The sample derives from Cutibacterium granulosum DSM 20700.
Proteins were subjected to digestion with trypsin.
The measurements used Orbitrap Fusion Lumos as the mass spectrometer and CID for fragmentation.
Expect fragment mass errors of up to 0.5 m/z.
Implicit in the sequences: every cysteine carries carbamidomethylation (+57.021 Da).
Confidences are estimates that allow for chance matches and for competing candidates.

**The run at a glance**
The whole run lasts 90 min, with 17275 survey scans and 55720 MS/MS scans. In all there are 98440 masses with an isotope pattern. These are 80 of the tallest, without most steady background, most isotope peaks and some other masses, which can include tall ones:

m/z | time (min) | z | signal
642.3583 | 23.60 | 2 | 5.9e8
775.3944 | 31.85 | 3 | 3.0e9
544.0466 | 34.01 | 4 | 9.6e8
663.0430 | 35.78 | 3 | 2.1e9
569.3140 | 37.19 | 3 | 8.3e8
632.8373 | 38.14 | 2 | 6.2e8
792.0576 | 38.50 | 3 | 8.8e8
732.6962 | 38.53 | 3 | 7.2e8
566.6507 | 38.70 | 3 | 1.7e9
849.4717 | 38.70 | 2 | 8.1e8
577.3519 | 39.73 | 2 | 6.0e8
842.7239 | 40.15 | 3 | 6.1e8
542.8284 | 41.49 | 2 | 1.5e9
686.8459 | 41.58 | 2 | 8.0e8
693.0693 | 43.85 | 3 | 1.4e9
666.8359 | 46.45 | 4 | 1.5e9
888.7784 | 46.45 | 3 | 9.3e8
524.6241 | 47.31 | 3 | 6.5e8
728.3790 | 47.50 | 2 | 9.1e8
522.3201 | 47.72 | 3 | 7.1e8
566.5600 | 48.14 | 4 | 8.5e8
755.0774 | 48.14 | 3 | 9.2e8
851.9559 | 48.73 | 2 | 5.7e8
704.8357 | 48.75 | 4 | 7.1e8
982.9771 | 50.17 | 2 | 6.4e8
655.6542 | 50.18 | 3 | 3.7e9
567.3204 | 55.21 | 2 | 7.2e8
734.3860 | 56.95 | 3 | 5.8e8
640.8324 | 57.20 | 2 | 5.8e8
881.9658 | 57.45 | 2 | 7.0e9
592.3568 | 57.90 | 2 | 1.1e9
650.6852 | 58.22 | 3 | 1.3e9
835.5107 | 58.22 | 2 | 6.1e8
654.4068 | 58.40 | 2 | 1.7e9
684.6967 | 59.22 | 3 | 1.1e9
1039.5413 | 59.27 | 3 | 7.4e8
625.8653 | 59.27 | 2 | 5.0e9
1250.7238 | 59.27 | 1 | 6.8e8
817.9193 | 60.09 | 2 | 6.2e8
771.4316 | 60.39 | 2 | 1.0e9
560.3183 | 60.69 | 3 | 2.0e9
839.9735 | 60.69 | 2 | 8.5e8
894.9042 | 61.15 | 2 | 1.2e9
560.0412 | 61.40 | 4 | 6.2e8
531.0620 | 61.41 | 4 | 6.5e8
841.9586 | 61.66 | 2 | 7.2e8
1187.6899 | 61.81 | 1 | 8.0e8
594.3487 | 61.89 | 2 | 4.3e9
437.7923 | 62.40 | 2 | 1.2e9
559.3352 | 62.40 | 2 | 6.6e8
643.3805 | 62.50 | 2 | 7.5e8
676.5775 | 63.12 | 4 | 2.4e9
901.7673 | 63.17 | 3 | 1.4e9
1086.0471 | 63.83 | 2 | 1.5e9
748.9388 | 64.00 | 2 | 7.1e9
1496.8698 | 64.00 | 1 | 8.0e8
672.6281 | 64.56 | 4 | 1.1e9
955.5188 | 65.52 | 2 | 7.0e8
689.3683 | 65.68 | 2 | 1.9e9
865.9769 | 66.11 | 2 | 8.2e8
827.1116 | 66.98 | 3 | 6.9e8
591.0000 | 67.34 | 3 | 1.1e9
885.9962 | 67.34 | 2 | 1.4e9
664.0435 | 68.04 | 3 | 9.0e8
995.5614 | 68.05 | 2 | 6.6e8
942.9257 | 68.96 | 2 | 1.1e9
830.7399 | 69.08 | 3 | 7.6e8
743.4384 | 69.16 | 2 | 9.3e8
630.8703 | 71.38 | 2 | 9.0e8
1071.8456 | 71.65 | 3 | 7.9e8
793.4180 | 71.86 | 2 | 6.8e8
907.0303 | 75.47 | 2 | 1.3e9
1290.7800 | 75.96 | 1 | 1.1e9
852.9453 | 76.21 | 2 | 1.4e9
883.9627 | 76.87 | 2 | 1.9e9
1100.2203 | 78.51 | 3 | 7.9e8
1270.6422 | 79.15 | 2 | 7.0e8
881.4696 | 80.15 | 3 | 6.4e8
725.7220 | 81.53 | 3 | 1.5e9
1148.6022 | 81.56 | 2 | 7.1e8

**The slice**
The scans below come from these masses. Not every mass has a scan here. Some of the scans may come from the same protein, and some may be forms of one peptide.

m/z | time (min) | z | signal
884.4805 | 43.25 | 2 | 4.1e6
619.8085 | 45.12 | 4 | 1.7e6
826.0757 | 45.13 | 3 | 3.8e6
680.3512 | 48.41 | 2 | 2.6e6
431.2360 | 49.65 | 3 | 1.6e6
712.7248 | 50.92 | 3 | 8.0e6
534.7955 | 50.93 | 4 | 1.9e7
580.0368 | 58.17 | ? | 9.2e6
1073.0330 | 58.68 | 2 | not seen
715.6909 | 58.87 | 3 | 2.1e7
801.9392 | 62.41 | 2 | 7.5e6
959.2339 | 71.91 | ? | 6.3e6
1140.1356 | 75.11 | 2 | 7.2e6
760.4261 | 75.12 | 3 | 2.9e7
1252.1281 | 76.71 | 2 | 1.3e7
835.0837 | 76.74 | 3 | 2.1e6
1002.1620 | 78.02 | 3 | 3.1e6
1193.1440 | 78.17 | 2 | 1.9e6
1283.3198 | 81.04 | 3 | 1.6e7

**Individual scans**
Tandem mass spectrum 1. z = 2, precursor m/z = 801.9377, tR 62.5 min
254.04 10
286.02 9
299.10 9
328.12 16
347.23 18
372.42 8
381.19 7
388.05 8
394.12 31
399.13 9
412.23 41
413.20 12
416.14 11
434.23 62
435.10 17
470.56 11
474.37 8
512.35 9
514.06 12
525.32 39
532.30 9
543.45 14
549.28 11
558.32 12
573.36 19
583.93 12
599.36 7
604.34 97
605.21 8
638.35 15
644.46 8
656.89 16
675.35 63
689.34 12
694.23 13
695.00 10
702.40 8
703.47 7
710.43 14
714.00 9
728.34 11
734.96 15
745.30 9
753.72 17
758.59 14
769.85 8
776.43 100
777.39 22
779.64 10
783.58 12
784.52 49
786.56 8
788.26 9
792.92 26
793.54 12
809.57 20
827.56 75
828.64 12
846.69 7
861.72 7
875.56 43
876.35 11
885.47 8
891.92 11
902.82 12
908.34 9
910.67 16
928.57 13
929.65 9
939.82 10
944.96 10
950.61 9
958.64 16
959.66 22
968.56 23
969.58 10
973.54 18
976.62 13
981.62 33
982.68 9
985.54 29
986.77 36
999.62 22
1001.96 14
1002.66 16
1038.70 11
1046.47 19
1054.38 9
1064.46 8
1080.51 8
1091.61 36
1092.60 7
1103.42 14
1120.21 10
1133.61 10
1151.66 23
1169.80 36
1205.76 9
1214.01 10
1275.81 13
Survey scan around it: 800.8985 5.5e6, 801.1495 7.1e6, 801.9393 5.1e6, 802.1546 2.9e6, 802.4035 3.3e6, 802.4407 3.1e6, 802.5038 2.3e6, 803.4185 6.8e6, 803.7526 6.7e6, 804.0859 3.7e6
Sequences that fit:
1) VDLALDTVTAGISATR (0.99)
Protein: Uncharacterized protein (L860_07340, A0A9X5LT08)
Labelled peaks: b3 328.12, y3 347.23, b4-H2O 381.19, b4 399.13, y4 434.23, y4 iso1 435.10, b5 512.35, a6 599.36, y6 604.34, y6 iso1 605.21, y13(2+) 638.35, y7 675.35, b7-H2O 710.43, b7 728.34, y8 776.43, y8 iso1 777.39, parent-H2O(2+) 792.92, b8 827.56, b8 iso1 828.64, y9 875.56, b9 928.57, b9 iso1 929.65, y10 976.62, b10-H2O 981.62, b10-H2O iso1 982.68, b10 999.62, y11 1091.61, y11 iso1 1092.60, b12-H2O 1151.66, b12 1169.80, y13 1275.81

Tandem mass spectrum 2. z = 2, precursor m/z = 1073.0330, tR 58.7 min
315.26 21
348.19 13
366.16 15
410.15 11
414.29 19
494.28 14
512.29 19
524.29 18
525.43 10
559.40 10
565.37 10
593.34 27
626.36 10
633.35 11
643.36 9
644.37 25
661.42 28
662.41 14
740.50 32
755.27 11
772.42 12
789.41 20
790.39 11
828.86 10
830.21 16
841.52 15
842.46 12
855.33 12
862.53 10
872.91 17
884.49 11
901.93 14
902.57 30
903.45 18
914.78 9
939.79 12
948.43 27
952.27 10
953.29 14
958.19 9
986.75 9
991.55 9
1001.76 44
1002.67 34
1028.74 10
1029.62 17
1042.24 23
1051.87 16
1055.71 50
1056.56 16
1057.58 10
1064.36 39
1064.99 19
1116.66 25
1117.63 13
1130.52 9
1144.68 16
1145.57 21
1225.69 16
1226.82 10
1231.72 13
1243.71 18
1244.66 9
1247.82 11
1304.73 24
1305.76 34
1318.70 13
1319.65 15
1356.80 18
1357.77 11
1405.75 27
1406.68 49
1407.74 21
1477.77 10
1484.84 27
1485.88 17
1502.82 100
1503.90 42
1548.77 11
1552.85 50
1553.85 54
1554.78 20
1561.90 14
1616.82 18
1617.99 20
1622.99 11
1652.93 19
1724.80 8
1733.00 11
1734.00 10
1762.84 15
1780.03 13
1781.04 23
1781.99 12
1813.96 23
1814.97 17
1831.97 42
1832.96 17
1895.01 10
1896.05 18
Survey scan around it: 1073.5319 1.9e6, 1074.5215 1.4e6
Sequences that fit:
1) HLDQVFTGMDVLQHTTFR (0.99)
Protein: Polyphosphate kinase (ppk, U1FC90)
Labelled peaks: b3-H2O 348.19, b3 366.16, b4 494.28, y4 524.29, a5 565.37, b5 593.34, y5-H2O 643.36, y5 661.42, y5 iso1 662.41, b6 740.50, y6-NH3 772.42, y6 789.41, y6 iso1 790.39, b7 841.52, y7 902.57, y7 iso1 903.45, y8 1001.76, y8 iso1 1002.67, b9 1029.62, parent-H2O(2+) 1064.36, y9 1116.66, y9 iso1 1117.63, b10 1144.68, b11-H2O 1225.69, b11-H2O iso1 1226.82, b11 1243.71, b11 iso1 1244.66, y10 1247.82, y11 1304.73, b12 1356.80, b12 iso1 1357.77, y12 1405.75, b13 1484.84, b13 iso1 1485.88, y13 1552.85, y13 iso1 1553.85, y15 1780.03, y16 1895.01

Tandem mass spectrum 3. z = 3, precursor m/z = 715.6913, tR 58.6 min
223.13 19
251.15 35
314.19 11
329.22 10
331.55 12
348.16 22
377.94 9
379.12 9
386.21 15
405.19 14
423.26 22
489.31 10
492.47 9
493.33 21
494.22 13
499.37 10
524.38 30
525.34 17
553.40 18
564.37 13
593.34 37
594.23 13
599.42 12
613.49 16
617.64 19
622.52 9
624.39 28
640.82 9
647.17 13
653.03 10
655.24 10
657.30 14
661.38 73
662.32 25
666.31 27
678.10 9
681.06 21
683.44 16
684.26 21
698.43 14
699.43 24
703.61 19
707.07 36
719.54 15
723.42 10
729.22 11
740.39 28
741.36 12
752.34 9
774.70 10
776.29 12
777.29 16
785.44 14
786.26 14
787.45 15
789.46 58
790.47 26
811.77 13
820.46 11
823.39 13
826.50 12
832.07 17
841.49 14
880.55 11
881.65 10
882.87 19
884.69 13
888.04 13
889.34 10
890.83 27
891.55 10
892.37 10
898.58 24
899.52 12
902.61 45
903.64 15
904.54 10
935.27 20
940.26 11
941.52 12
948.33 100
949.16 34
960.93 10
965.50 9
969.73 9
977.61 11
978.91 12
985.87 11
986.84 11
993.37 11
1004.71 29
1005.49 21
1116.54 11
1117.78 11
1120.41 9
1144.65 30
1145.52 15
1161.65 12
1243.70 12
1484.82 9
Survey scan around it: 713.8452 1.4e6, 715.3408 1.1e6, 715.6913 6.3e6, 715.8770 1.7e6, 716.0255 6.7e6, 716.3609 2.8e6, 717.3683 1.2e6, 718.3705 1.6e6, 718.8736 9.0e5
The same neutral mass as scan 2, at another charge and at about the same time. The peaks in common include that scan's b7, b11, b13, y4, y5, y6, y7 and y9.
Sequences that fit:
1) HLDQVFTGMDVLQHTTFR (0.99)
Protein: Polyphosphate kinase (ppk, U1FC90)
Labelled peaks: b2 251.15, b3-H2O 348.16, y3 423.26, y4 524.38, b5 593.34, b5 iso1 594.23, b11-H2O(2+) 613.49, b11(2+) 622.52, y10(2+) 624.39, y11(2+) 653.03, y5 661.38, y5 iso1 662.32, y12(2+) 703.61, b6-NH3 723.42, b6 740.39, b6 iso1 741.36, y6 789.46, y6 iso1 790.47, y14(2+) 826.50, b7 841.49, b8 898.58, b8 iso1 899.52, y7 902.61, y7 iso1 903.64, y16(2+) 948.33, y17(2+) 1004.71, y9 1116.54, b11 1243.70, b13 1484.82

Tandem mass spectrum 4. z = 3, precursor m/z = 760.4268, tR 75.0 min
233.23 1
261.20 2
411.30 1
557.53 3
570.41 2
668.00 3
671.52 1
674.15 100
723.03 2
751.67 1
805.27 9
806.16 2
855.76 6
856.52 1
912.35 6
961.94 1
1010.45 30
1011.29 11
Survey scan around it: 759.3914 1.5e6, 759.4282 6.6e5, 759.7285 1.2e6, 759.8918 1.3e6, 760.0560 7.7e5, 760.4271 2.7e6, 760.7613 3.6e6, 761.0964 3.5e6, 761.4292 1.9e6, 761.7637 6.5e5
Sequences that fit:
1) IFPVLTPLAVDPSHPFPYIR (0.90)
Protein: Polyphosphate kinase (ppk, U1FC90)
Labelled peaks: b2 261.20, y9(2+) 557.53, b5 570.41, b6 671.52, y18(3+) 674.15, y19(3+) 723.03, y14(2+) 805.27, y15(2+) 855.76, y18(2+) 1010.45

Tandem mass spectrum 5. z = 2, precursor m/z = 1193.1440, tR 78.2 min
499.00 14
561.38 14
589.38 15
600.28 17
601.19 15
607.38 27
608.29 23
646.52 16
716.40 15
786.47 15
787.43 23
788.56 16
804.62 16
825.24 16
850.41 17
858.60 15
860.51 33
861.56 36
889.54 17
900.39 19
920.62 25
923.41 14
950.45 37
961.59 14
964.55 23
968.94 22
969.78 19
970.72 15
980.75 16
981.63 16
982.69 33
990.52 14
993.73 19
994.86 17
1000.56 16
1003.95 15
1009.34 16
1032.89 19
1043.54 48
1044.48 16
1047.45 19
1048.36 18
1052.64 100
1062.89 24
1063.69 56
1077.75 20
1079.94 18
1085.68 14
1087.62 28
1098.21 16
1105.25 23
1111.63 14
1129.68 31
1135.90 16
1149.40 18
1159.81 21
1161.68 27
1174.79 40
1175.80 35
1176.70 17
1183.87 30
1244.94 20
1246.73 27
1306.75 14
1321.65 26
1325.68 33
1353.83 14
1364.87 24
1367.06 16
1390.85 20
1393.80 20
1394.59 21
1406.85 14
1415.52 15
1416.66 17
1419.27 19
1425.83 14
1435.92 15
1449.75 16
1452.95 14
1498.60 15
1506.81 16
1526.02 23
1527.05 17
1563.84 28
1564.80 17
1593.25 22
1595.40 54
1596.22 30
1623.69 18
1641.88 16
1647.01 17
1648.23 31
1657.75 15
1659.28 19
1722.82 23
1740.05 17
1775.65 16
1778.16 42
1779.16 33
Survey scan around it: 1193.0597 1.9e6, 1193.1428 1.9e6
Sequences that fit:
1) LPAPLDLTGLFSLADVDRDDLK isolated at M+1 (0.99)
Protein: Polyphosphate kinase (ppk, U1FC90)
Labelled peaks: b6-H2O 589.38, b6 607.38, y5 646.52, y7 860.51, y16(2+) 889.54, y20(2+) 1087.62, parent-H2O(2+) 1183.87, y11 1246.73, y12 1393.80, y13 1506.81, y14 1563.84, y14 iso1 1564.80, y16 1778.16, y16 iso1 1779.16

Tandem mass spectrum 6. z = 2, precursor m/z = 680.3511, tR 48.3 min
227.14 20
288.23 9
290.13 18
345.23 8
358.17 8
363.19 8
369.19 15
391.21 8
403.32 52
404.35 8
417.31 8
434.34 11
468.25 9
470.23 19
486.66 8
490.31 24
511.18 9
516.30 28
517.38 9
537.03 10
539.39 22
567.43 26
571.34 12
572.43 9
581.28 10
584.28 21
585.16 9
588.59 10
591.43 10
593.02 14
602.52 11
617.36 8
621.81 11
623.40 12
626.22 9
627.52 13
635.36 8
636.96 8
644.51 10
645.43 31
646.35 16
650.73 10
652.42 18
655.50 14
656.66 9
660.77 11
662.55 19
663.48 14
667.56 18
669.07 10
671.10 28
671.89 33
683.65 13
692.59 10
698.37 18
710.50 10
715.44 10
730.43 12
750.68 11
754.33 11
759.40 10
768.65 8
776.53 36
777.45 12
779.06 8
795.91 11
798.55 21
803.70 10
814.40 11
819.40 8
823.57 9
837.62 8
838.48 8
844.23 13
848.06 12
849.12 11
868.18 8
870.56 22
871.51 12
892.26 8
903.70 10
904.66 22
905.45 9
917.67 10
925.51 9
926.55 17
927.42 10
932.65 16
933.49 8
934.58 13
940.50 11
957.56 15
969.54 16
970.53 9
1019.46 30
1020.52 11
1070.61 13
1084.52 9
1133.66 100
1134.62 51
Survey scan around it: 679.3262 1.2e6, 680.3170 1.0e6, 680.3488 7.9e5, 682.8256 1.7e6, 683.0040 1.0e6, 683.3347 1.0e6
Sequences that fit:
1) IINDQMEILDR (0.99)
Protein: Uncharacterized protein (L860_07340, A0A9X5LT08)
Labelled peaks: b2 227.14, y2 290.13, y3 403.32, y3 iso1 404.35, y4 516.30, y4 iso1 517.38, y9(2+) or b5-NH3 567.43, b5 584.28, b5 iso1 585.16, y5 645.43, y5 iso1 646.35, b6-NH3 698.37, b6 715.44, y6 776.53, y6 iso1 777.45, y7 904.66, b8-NH3 940.50, b8 957.56, y8 1019.46, y8 iso1 1020.52, b9 1070.61, y9 1133.66, y9 iso1 1134.62

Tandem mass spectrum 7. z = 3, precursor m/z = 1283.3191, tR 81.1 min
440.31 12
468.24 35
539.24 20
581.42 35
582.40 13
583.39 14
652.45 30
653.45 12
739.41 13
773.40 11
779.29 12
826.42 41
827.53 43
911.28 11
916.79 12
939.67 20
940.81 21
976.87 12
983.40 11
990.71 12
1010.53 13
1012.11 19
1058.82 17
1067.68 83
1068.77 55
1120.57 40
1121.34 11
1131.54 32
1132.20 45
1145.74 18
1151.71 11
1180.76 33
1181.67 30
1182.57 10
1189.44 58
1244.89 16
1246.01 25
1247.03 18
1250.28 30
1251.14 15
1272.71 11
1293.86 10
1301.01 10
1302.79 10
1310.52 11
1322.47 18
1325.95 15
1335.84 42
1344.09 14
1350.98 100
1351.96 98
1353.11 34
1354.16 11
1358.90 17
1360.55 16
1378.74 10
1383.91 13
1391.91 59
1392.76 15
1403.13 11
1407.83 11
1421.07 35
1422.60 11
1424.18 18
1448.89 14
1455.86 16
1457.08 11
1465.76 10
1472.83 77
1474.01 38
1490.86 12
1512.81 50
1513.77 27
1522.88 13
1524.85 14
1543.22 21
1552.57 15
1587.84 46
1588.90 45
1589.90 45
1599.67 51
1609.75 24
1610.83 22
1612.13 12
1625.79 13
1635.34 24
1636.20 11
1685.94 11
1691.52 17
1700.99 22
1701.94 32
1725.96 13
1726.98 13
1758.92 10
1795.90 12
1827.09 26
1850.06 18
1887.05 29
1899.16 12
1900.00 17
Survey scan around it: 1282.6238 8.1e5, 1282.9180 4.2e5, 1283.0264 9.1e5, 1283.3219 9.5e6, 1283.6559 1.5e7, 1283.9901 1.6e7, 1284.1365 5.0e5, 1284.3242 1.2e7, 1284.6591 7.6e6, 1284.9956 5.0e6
Sequences that fit:
1) [Gln->pyro-Glu]-QVSGLLAGDIAHVLDDIGQHTDSGDGLLGAISTSAGYLK (0.99)
Protein: Uncharacterized protein (L860_07340, A0A9X5LT08)
Labelled peaks: a5 440.31, b5 468.24, b6 581.42, b6 iso1 582.40, b7 652.45, b7 iso1 653.45, y7 739.41, y8 826.42, y9 939.67, y10 1010.53, b20(2+) 1012.11, y11 1067.68, y11 iso1 1068.77, y23(2+) 1131.54, b12 1145.74, y12 1180.76, y12 iso1 1181.67, y13 1293.86, y26(2+) 1302.79, y14 1350.98, y14 iso1 1351.96, y28(2+) 1421.07, y15 1465.76, b15 1472.83, b15 iso1 1474.01, y30(2+) 1512.81, y16 1522.88, b16 1587.84, b16 iso1 1588.90, b17 1700.99

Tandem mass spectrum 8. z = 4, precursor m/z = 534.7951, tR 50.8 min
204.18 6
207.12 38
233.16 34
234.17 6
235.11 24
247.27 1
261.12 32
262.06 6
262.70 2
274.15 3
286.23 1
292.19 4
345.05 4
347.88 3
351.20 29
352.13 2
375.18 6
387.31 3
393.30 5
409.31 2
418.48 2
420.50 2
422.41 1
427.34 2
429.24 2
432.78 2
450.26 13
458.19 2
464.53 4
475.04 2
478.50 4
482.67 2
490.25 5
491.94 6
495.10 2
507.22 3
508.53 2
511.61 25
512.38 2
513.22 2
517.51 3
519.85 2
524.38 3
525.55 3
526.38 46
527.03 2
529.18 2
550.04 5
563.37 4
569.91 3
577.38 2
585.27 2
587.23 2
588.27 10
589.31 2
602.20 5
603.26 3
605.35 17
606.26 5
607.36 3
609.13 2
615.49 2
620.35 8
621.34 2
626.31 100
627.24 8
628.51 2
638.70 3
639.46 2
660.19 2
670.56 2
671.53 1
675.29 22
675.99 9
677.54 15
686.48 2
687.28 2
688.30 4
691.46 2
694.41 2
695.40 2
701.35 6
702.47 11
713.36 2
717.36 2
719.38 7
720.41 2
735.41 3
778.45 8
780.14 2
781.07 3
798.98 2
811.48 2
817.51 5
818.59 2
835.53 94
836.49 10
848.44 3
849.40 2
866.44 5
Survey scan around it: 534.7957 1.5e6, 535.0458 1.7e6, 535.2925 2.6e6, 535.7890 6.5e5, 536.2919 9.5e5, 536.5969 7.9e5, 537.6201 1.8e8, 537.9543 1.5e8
Sequences that fit:
1) IFNDDVRPGLVSEGIHIVR (0.98)
Protein: Polyphosphate kinase (ppk, U1FC90)
Labelled peaks: a2 233.16, b2 261.12, y2 274.15, b3 375.18, y3 387.31, b4 490.25, y14(3+) 511.61, y4 524.38, b5-NH3 or y16(3+) 588.27, y17(3+) 626.31, y18(3+) 675.29, y6 694.41

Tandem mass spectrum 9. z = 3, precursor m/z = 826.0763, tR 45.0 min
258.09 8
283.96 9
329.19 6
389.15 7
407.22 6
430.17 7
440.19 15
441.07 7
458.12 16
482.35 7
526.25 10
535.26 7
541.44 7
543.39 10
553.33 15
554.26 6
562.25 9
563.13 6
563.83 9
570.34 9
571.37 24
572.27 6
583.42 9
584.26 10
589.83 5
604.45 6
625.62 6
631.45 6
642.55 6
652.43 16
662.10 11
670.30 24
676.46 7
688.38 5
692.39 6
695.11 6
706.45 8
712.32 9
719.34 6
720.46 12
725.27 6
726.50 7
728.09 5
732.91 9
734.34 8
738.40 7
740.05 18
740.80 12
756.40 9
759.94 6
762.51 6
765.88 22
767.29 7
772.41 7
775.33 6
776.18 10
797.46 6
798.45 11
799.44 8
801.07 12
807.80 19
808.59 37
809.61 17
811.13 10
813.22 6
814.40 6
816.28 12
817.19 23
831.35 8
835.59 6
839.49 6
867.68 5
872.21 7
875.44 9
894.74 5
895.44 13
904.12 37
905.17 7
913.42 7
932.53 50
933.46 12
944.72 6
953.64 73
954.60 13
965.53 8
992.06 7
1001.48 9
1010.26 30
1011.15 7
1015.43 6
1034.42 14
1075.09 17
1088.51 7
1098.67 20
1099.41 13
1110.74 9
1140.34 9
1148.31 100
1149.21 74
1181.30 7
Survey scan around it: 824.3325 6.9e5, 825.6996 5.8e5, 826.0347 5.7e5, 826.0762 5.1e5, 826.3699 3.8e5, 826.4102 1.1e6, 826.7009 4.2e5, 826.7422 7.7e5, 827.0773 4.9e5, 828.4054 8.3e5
Sequences that fit:
1) SGLAELVEQTELHHPETSQAGSR (0.99)
Protein: Uncharacterized protein (L860_07340, A0A9X5LT08)
Labelled peaks: b3 258.09, b4 329.19, b5-H2O 440.19, b5 458.12, b6-H2O 553.33, b6-H2O iso1 554.26, b11-H2O(2+) 570.34, b6 571.37, b6 iso1 572.27, b7-H2O 652.43, b7 670.30, y7-H2O 688.38, y7 706.45, y14(2+) 775.33, y15(2+) 839.49, y16(2+) 904.12, y9 932.53, y9 iso1 933.46, y17(2+) 953.64, y18(2+) 1010.26

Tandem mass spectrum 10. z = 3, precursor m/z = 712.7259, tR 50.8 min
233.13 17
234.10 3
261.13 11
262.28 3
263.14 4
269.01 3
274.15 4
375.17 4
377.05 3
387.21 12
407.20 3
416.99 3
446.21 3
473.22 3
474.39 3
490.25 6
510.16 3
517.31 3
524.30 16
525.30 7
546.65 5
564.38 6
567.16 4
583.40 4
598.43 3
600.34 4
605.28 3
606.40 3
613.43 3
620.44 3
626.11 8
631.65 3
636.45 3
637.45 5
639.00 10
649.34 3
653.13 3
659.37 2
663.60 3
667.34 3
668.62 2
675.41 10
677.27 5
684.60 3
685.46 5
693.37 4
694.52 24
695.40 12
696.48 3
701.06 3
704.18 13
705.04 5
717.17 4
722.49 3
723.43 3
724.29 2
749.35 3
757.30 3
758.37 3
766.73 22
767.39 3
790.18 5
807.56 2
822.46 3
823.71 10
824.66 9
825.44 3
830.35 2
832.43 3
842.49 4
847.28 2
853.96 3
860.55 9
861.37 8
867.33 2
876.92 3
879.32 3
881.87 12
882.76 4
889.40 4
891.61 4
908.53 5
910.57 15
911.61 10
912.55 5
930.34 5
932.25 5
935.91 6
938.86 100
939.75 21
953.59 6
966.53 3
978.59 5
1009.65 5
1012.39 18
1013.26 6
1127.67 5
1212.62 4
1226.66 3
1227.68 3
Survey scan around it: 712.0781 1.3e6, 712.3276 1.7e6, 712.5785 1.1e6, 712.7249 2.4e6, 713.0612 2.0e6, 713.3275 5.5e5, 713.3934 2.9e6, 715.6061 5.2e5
Same neutral mass as scan 8, at another charge and at about the same time. The peaks in common include that scan's b2, b3, b4, y2, y3, y4, y6 and y18(3+).
Sequences that fit:
1) IFNDDVRPGLVSEGIHIVR (0.99)
Protein: Polyphosphate kinase (ppk, U1FC90)
Labelled peaks: a2 233.13, b2 261.13, y2 274.15, b3 375.17, y3 387.21, b4 490.25, y4 524.30, y4 iso1 525.30, b5 605.28, y5 637.45, y12(2+) 639.00, y18(3+) 675.41, y6 694.52, y6 iso1 695.40, b6 704.18, b6 iso1 705.04, y14(2+) 766.73, y7 or y15(2+) 823.71, b7 860.55, y16(2+) 881.87, y8 910.57, y8 iso1 911.61, y17(2+) 938.86, y9 1009.65, y18(2+) 1012.39, b10 1127.67, b11 1226.66

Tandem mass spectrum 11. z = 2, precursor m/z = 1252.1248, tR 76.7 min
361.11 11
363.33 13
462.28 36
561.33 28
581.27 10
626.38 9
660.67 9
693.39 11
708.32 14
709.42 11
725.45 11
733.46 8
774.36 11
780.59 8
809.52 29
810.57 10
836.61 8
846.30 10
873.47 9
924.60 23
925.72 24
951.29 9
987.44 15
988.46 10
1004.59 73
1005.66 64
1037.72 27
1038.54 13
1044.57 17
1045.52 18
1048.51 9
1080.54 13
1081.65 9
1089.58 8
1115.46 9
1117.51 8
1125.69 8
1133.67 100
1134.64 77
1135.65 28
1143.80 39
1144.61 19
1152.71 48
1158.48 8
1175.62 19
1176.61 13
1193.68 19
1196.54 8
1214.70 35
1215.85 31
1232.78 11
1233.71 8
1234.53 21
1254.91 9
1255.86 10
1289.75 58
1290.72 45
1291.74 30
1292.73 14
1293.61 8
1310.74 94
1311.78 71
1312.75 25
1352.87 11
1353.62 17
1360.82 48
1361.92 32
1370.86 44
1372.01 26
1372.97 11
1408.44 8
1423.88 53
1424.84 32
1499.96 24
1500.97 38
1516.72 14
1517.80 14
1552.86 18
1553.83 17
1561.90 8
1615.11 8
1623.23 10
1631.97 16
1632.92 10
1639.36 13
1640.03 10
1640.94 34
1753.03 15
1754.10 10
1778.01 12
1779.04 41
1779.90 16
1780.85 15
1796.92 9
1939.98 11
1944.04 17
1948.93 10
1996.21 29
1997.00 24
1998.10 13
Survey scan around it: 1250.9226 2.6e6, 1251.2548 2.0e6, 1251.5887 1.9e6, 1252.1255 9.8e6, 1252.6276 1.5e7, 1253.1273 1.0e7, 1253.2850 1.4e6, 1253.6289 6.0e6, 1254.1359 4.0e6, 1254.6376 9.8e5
Sequences that fit:
1) YSSAVGGELSELGTDLDTFVVSTR (0.90)
Protein: Uncharacterized protein (L860_07340, A0A9X5LT08)
Labelled peaks: y3 363.33, y4 462.28, y5 561.33, b8-H2O 733.46, y7 809.52, y7 iso1 810.57, y8 924.60, y9 1037.72, y9 iso1 1038.54, b11 1080.54, b11 iso1 1081.65, y10 1152.71, b12-H2O 1175.62, b12-H2O iso1 1176.61, b12 1193.68, y12 1310.74, y12 iso1 1311.78, y13 1423.88, y13 iso1 1424.84, y14 1552.86, y14 iso1 1553.83, b16-H2O 1561.90, y15 1640.03, y16 1753.03, y16 iso1 1754.10, y19 1996.21

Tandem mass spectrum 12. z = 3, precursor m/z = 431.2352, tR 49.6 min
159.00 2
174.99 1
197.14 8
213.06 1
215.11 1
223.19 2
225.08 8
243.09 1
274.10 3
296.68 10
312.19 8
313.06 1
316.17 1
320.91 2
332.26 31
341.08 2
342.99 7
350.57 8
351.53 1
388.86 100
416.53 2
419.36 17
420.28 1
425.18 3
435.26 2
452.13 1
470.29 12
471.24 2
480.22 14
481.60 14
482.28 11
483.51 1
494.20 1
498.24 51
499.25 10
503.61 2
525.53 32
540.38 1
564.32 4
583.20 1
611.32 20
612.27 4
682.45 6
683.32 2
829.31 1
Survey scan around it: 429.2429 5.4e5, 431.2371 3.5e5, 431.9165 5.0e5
Sequences that fit:
1) ELSWLAFNRR (0.99)
Protein: Polyphosphate kinase (ppk, U1FC90)
Labelled peaks: b2-H2O 225.08, y4(2+) 296.68, b3-H2O 312.19, y5(2+) 332.26, b6(2+) or y8(3+) 350.57, y6(2+) 388.86, b8(2+) or y7(2+) 481.60, b4-H2O 498.24, b4-H2O iso1 499.25, y8(2+) 525.53, b5-H2O 611.32, b5-H2O iso1 612.27, b6-H2O 682.45, b6-H2O iso1 683.32

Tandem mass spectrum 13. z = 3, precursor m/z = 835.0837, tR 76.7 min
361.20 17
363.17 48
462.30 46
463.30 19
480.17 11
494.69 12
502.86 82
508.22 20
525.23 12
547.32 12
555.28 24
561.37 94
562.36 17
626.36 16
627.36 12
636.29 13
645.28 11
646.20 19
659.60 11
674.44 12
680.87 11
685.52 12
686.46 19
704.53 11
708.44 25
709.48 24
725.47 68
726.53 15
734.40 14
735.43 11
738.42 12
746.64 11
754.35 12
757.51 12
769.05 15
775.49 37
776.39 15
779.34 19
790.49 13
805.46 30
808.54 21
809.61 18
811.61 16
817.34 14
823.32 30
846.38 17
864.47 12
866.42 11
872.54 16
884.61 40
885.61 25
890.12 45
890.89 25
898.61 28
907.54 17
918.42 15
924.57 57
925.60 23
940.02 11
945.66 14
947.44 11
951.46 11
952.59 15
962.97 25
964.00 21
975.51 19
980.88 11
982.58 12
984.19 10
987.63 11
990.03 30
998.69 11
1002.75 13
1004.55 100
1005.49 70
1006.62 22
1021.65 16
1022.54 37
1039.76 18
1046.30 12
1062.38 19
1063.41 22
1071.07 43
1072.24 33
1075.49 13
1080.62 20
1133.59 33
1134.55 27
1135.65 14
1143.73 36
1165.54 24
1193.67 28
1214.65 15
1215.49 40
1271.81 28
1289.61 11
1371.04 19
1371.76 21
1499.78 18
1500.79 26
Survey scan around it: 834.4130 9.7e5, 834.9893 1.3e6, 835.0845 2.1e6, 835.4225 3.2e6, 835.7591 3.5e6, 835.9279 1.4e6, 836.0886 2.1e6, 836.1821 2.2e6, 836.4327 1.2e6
Same neutral mass as scan 11, at another charge and at about the same time. Recurring here: scan 11's b11, b12, y3, y4, y5 and y8.
Sequences that fit:
1) YSSAVGGELSELGTDLDTFVVSTR (0.99)
Protein: Uncharacterized protein (L860_07340, A0A9X5LT08)
Labelled peaks: y3 363.17, y4 462.30, y4 iso1 463.30, b5 508.22, b6-H2O 547.32, y5 561.37, y5 iso1 562.36, y6 708.44, b16(2+) 790.49, b9-H2O 846.38, b9 864.47, b18(2+) 898.61, y8 924.57, y8 iso1 925.60, b10 951.46, y19(2+) 998.69, b20(2+) 1021.65, b21(2+) 1071.07, b11 1080.62, b12 1193.67

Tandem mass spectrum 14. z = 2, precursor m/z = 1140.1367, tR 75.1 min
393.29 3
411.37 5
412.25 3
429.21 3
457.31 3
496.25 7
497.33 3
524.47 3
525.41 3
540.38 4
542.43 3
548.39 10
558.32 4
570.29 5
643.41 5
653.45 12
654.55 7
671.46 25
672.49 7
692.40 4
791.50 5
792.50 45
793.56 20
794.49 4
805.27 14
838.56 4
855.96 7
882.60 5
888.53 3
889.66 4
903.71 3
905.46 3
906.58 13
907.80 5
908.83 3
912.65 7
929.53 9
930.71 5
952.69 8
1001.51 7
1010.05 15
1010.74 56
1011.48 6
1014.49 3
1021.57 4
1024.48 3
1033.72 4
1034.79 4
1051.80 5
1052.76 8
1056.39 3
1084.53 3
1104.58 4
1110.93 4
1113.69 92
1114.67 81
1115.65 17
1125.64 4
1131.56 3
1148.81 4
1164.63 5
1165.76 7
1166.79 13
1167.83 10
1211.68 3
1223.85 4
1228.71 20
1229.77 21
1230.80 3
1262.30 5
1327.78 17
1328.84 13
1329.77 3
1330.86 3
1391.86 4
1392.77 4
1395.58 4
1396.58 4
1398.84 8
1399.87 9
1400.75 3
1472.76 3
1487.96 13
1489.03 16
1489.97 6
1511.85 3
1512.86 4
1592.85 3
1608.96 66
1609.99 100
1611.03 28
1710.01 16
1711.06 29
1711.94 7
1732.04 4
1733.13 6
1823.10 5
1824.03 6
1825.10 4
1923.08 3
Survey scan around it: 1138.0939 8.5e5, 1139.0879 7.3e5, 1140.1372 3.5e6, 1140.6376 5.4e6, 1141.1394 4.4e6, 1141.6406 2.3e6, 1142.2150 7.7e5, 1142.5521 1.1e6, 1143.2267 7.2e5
The same neutral mass as scan 4, in a different charge state and at about the same time. The peaks in common include that scan's b6, y14(2+) and y18(2+).
Sequences that fit:
1) IFPVLTPLAVDPSHPFPYIR (0.99)
Protein: Polyphosphate kinase (ppk, U1FC90)
Labelled peaks: b4 457.31, a5 542.43, y4 548.39, a6 643.41, b6-H2O 653.45, b6-H2O iso1 654.55, b6 671.46, b6 iso1 672.49, y6 792.50, y6 iso1 793.56, y14(2+) 805.27, y7 929.53, y7 iso1 930.71, b9 952.69, y18(2+) 1010.05, b10-H2O 1033.72, b10 1051.80, y9 1113.69, y9 iso1 1114.67, b11-H2O 1148.81, b11 1166.79, b11 iso1 1167.83, y10-NH3 1211.68, y10 1228.71, y11 1327.78, y11 iso1 1328.84, y12 1398.84, b14 1487.96, y13 1511.85, y13 iso1 1512.86, y14 1608.96, y15 1710.01, b16 1732.04, y16 1823.10, y16 iso1 1824.03

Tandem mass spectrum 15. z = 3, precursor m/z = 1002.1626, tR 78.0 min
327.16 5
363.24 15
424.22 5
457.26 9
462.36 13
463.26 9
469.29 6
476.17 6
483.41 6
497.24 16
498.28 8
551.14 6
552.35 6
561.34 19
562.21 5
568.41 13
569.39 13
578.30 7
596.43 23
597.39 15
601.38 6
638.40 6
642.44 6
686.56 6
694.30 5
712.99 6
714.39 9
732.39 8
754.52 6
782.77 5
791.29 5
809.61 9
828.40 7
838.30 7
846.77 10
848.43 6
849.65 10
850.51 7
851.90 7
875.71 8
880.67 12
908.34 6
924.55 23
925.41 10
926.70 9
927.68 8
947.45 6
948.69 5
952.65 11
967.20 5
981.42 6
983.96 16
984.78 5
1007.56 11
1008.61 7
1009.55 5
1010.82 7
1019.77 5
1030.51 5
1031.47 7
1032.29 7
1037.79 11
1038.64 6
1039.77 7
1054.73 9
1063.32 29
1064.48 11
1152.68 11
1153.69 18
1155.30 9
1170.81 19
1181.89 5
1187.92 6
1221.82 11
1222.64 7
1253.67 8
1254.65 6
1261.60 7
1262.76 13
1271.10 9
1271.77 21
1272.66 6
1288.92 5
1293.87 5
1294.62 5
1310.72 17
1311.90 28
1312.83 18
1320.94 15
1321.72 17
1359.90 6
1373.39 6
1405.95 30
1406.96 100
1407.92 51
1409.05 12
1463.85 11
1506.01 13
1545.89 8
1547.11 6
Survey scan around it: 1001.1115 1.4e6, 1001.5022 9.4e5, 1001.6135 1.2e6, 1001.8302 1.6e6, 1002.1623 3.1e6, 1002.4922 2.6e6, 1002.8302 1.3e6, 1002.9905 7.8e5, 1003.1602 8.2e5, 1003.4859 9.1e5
Sequences that fit:
1) DLDRYSSAVGGELSELGTDLDTFVVSTR isolated at M+2 (0.90)
Protein: Uncharacterized protein (L860_07340, A0A9X5LT08)
Labelled peaks: y3 363.24, y4 462.36, y5 or b11(2+) 561.34, b6-H2O 732.39, y7 809.61, b16(2+) 846.77, b17(2+) 875.71, y8 924.55, y8 iso1 925.41, b9 1007.56, b9 iso1 1008.61, y10 1152.68, y23(2+) 1170.81, b23(2+) 1221.82, y11 1253.67, y11 iso1 1254.65, b24(2+) 1271.10, y12 1310.72, b25-H2O(2+) 1311.90, b25(2+) 1320.94, b27-H2O(2+) 1405.95

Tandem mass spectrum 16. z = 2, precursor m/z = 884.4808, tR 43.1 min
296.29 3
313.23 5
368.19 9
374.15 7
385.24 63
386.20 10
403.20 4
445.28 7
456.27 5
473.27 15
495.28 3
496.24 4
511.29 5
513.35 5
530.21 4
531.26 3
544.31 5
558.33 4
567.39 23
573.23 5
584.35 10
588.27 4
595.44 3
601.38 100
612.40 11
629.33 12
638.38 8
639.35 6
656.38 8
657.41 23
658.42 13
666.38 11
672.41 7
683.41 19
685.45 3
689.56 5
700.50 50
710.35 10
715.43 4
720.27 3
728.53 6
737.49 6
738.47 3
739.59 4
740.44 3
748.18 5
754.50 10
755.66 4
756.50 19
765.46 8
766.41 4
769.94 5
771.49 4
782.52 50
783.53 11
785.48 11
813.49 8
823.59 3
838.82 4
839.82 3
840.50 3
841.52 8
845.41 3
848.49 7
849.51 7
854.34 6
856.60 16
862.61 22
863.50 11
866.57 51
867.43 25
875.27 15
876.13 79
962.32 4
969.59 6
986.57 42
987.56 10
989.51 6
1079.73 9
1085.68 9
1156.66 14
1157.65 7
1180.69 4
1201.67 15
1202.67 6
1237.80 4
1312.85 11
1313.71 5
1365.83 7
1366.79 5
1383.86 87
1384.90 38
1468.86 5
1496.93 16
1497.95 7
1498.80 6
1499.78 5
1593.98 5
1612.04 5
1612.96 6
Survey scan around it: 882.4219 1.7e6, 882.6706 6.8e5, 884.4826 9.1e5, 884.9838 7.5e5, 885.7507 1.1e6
Sequences that fit:
1) RIDAGVAVPTVTGQMPR (0.99)
Protein: Polyphosphate kinase (ppk, U1FC90)
Labelled peaks: b3-NH3 368.19, b3 385.24, y3 403.20, y8(2+) 445.28, b4 456.27, b5-H2O 495.28, b5-NH3 496.24, a6 584.35, y5 588.27, b6-NH3 595.44, b6 612.40, b7-NH3 666.38, y6-NH3 672.41, b7 683.41, a8 754.50, b8-NH3 765.46, b8-NH3 iso1 766.41, y7-NH3 771.49, b8 782.52, b8 iso1 783.53, b9-NH3 862.61, b9-NH3 iso1 863.50, y9-NH3 969.59, y9 986.57, y9 iso1 987.56, b11 1079.73, y10 1085.68, y11 1156.66, y11 iso1 1157.65, b12 1180.69, y13 1312.85, y13 iso1 1313.71, y14 1383.86, y14 iso1 1384.90, a15 1468.86, b15 1496.93, b15 iso1 1497.95, y16 1612.04, y16 iso1 1612.96

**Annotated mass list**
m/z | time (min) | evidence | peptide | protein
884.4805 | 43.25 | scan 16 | RIDAGVAVPTVTGQMPR | ppk
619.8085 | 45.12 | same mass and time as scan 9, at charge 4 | SGLAELVEQTELHHPETSQAGSR | Uncharacterized protein (A0A9X5LT08)
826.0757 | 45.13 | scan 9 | SGLAELVEQTELHHPETSQAGSR | Uncharacterized protein (A0A9X5LT08)
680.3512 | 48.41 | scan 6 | IINDQMEILDR | Uncharacterized protein (A0A9X5LT08)
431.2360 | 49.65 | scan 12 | ELSWLAFNRR | ppk
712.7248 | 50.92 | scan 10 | IFNDDVRPGLVSEGIHIVR | ppk
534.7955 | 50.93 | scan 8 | IFNDDVRPGLVSEGIHIVR | ppk
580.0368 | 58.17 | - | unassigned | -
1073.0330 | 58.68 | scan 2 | HLDQVFTGMDVLQHTTFR | ppk
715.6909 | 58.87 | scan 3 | HLDQVFTGMDVLQHTTFR | ppk
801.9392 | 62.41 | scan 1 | VDLALDTVTAGISATR | Uncharacterized protein (A0A9X5LT08)
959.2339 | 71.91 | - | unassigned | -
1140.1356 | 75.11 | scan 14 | IFPVLTPLAVDPSHPFPYIR | ppk
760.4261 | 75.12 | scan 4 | IFPVLTPLAVDPSHPFPYIR | ppk
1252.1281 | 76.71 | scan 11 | YSSAVGGELSELGTDLDTFVVSTR | Uncharacterized protein (A0A9X5LT08)
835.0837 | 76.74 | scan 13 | YSSAVGGELSELGTDLDTFVVSTR | Uncharacterized protein (A0A9X5LT08)
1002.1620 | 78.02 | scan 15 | DLDRYSSAVGGELSELGTDLDTFVVSTR isolated at M+2 | Uncharacterized protein (A0A9X5LT08)
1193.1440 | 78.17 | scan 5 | LPAPLDLTGLFSLADVDRDDLK isolated at M+1 | ppk
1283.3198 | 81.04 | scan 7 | [Gln->pyro-Glu]-QVSGLLAGDIAHVLDDIGQHTDSGDGLLGAISTSAGYLK | Uncharacterized protein (A0A9X5LT08)

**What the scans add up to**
- Scans 1, 6, 7, 9, 11, 13 and 15: 6 peptides of Uncharacterized protein (L860_07340, A0A9X5LT08). These scans cover residues 415-430, 553-575, 614-624, 628-655 and 752-790 of its 859 residues.
- Scans 2, 3, 4, 5, 8, 10, 12, 14 and 16: 6 peptides of Polyphosphate kinase (ppk, U1FC90). These scans cover residues 28-37, 78-94, 114-132, 152-171, 221-238 and 303-324 of its 703 residues.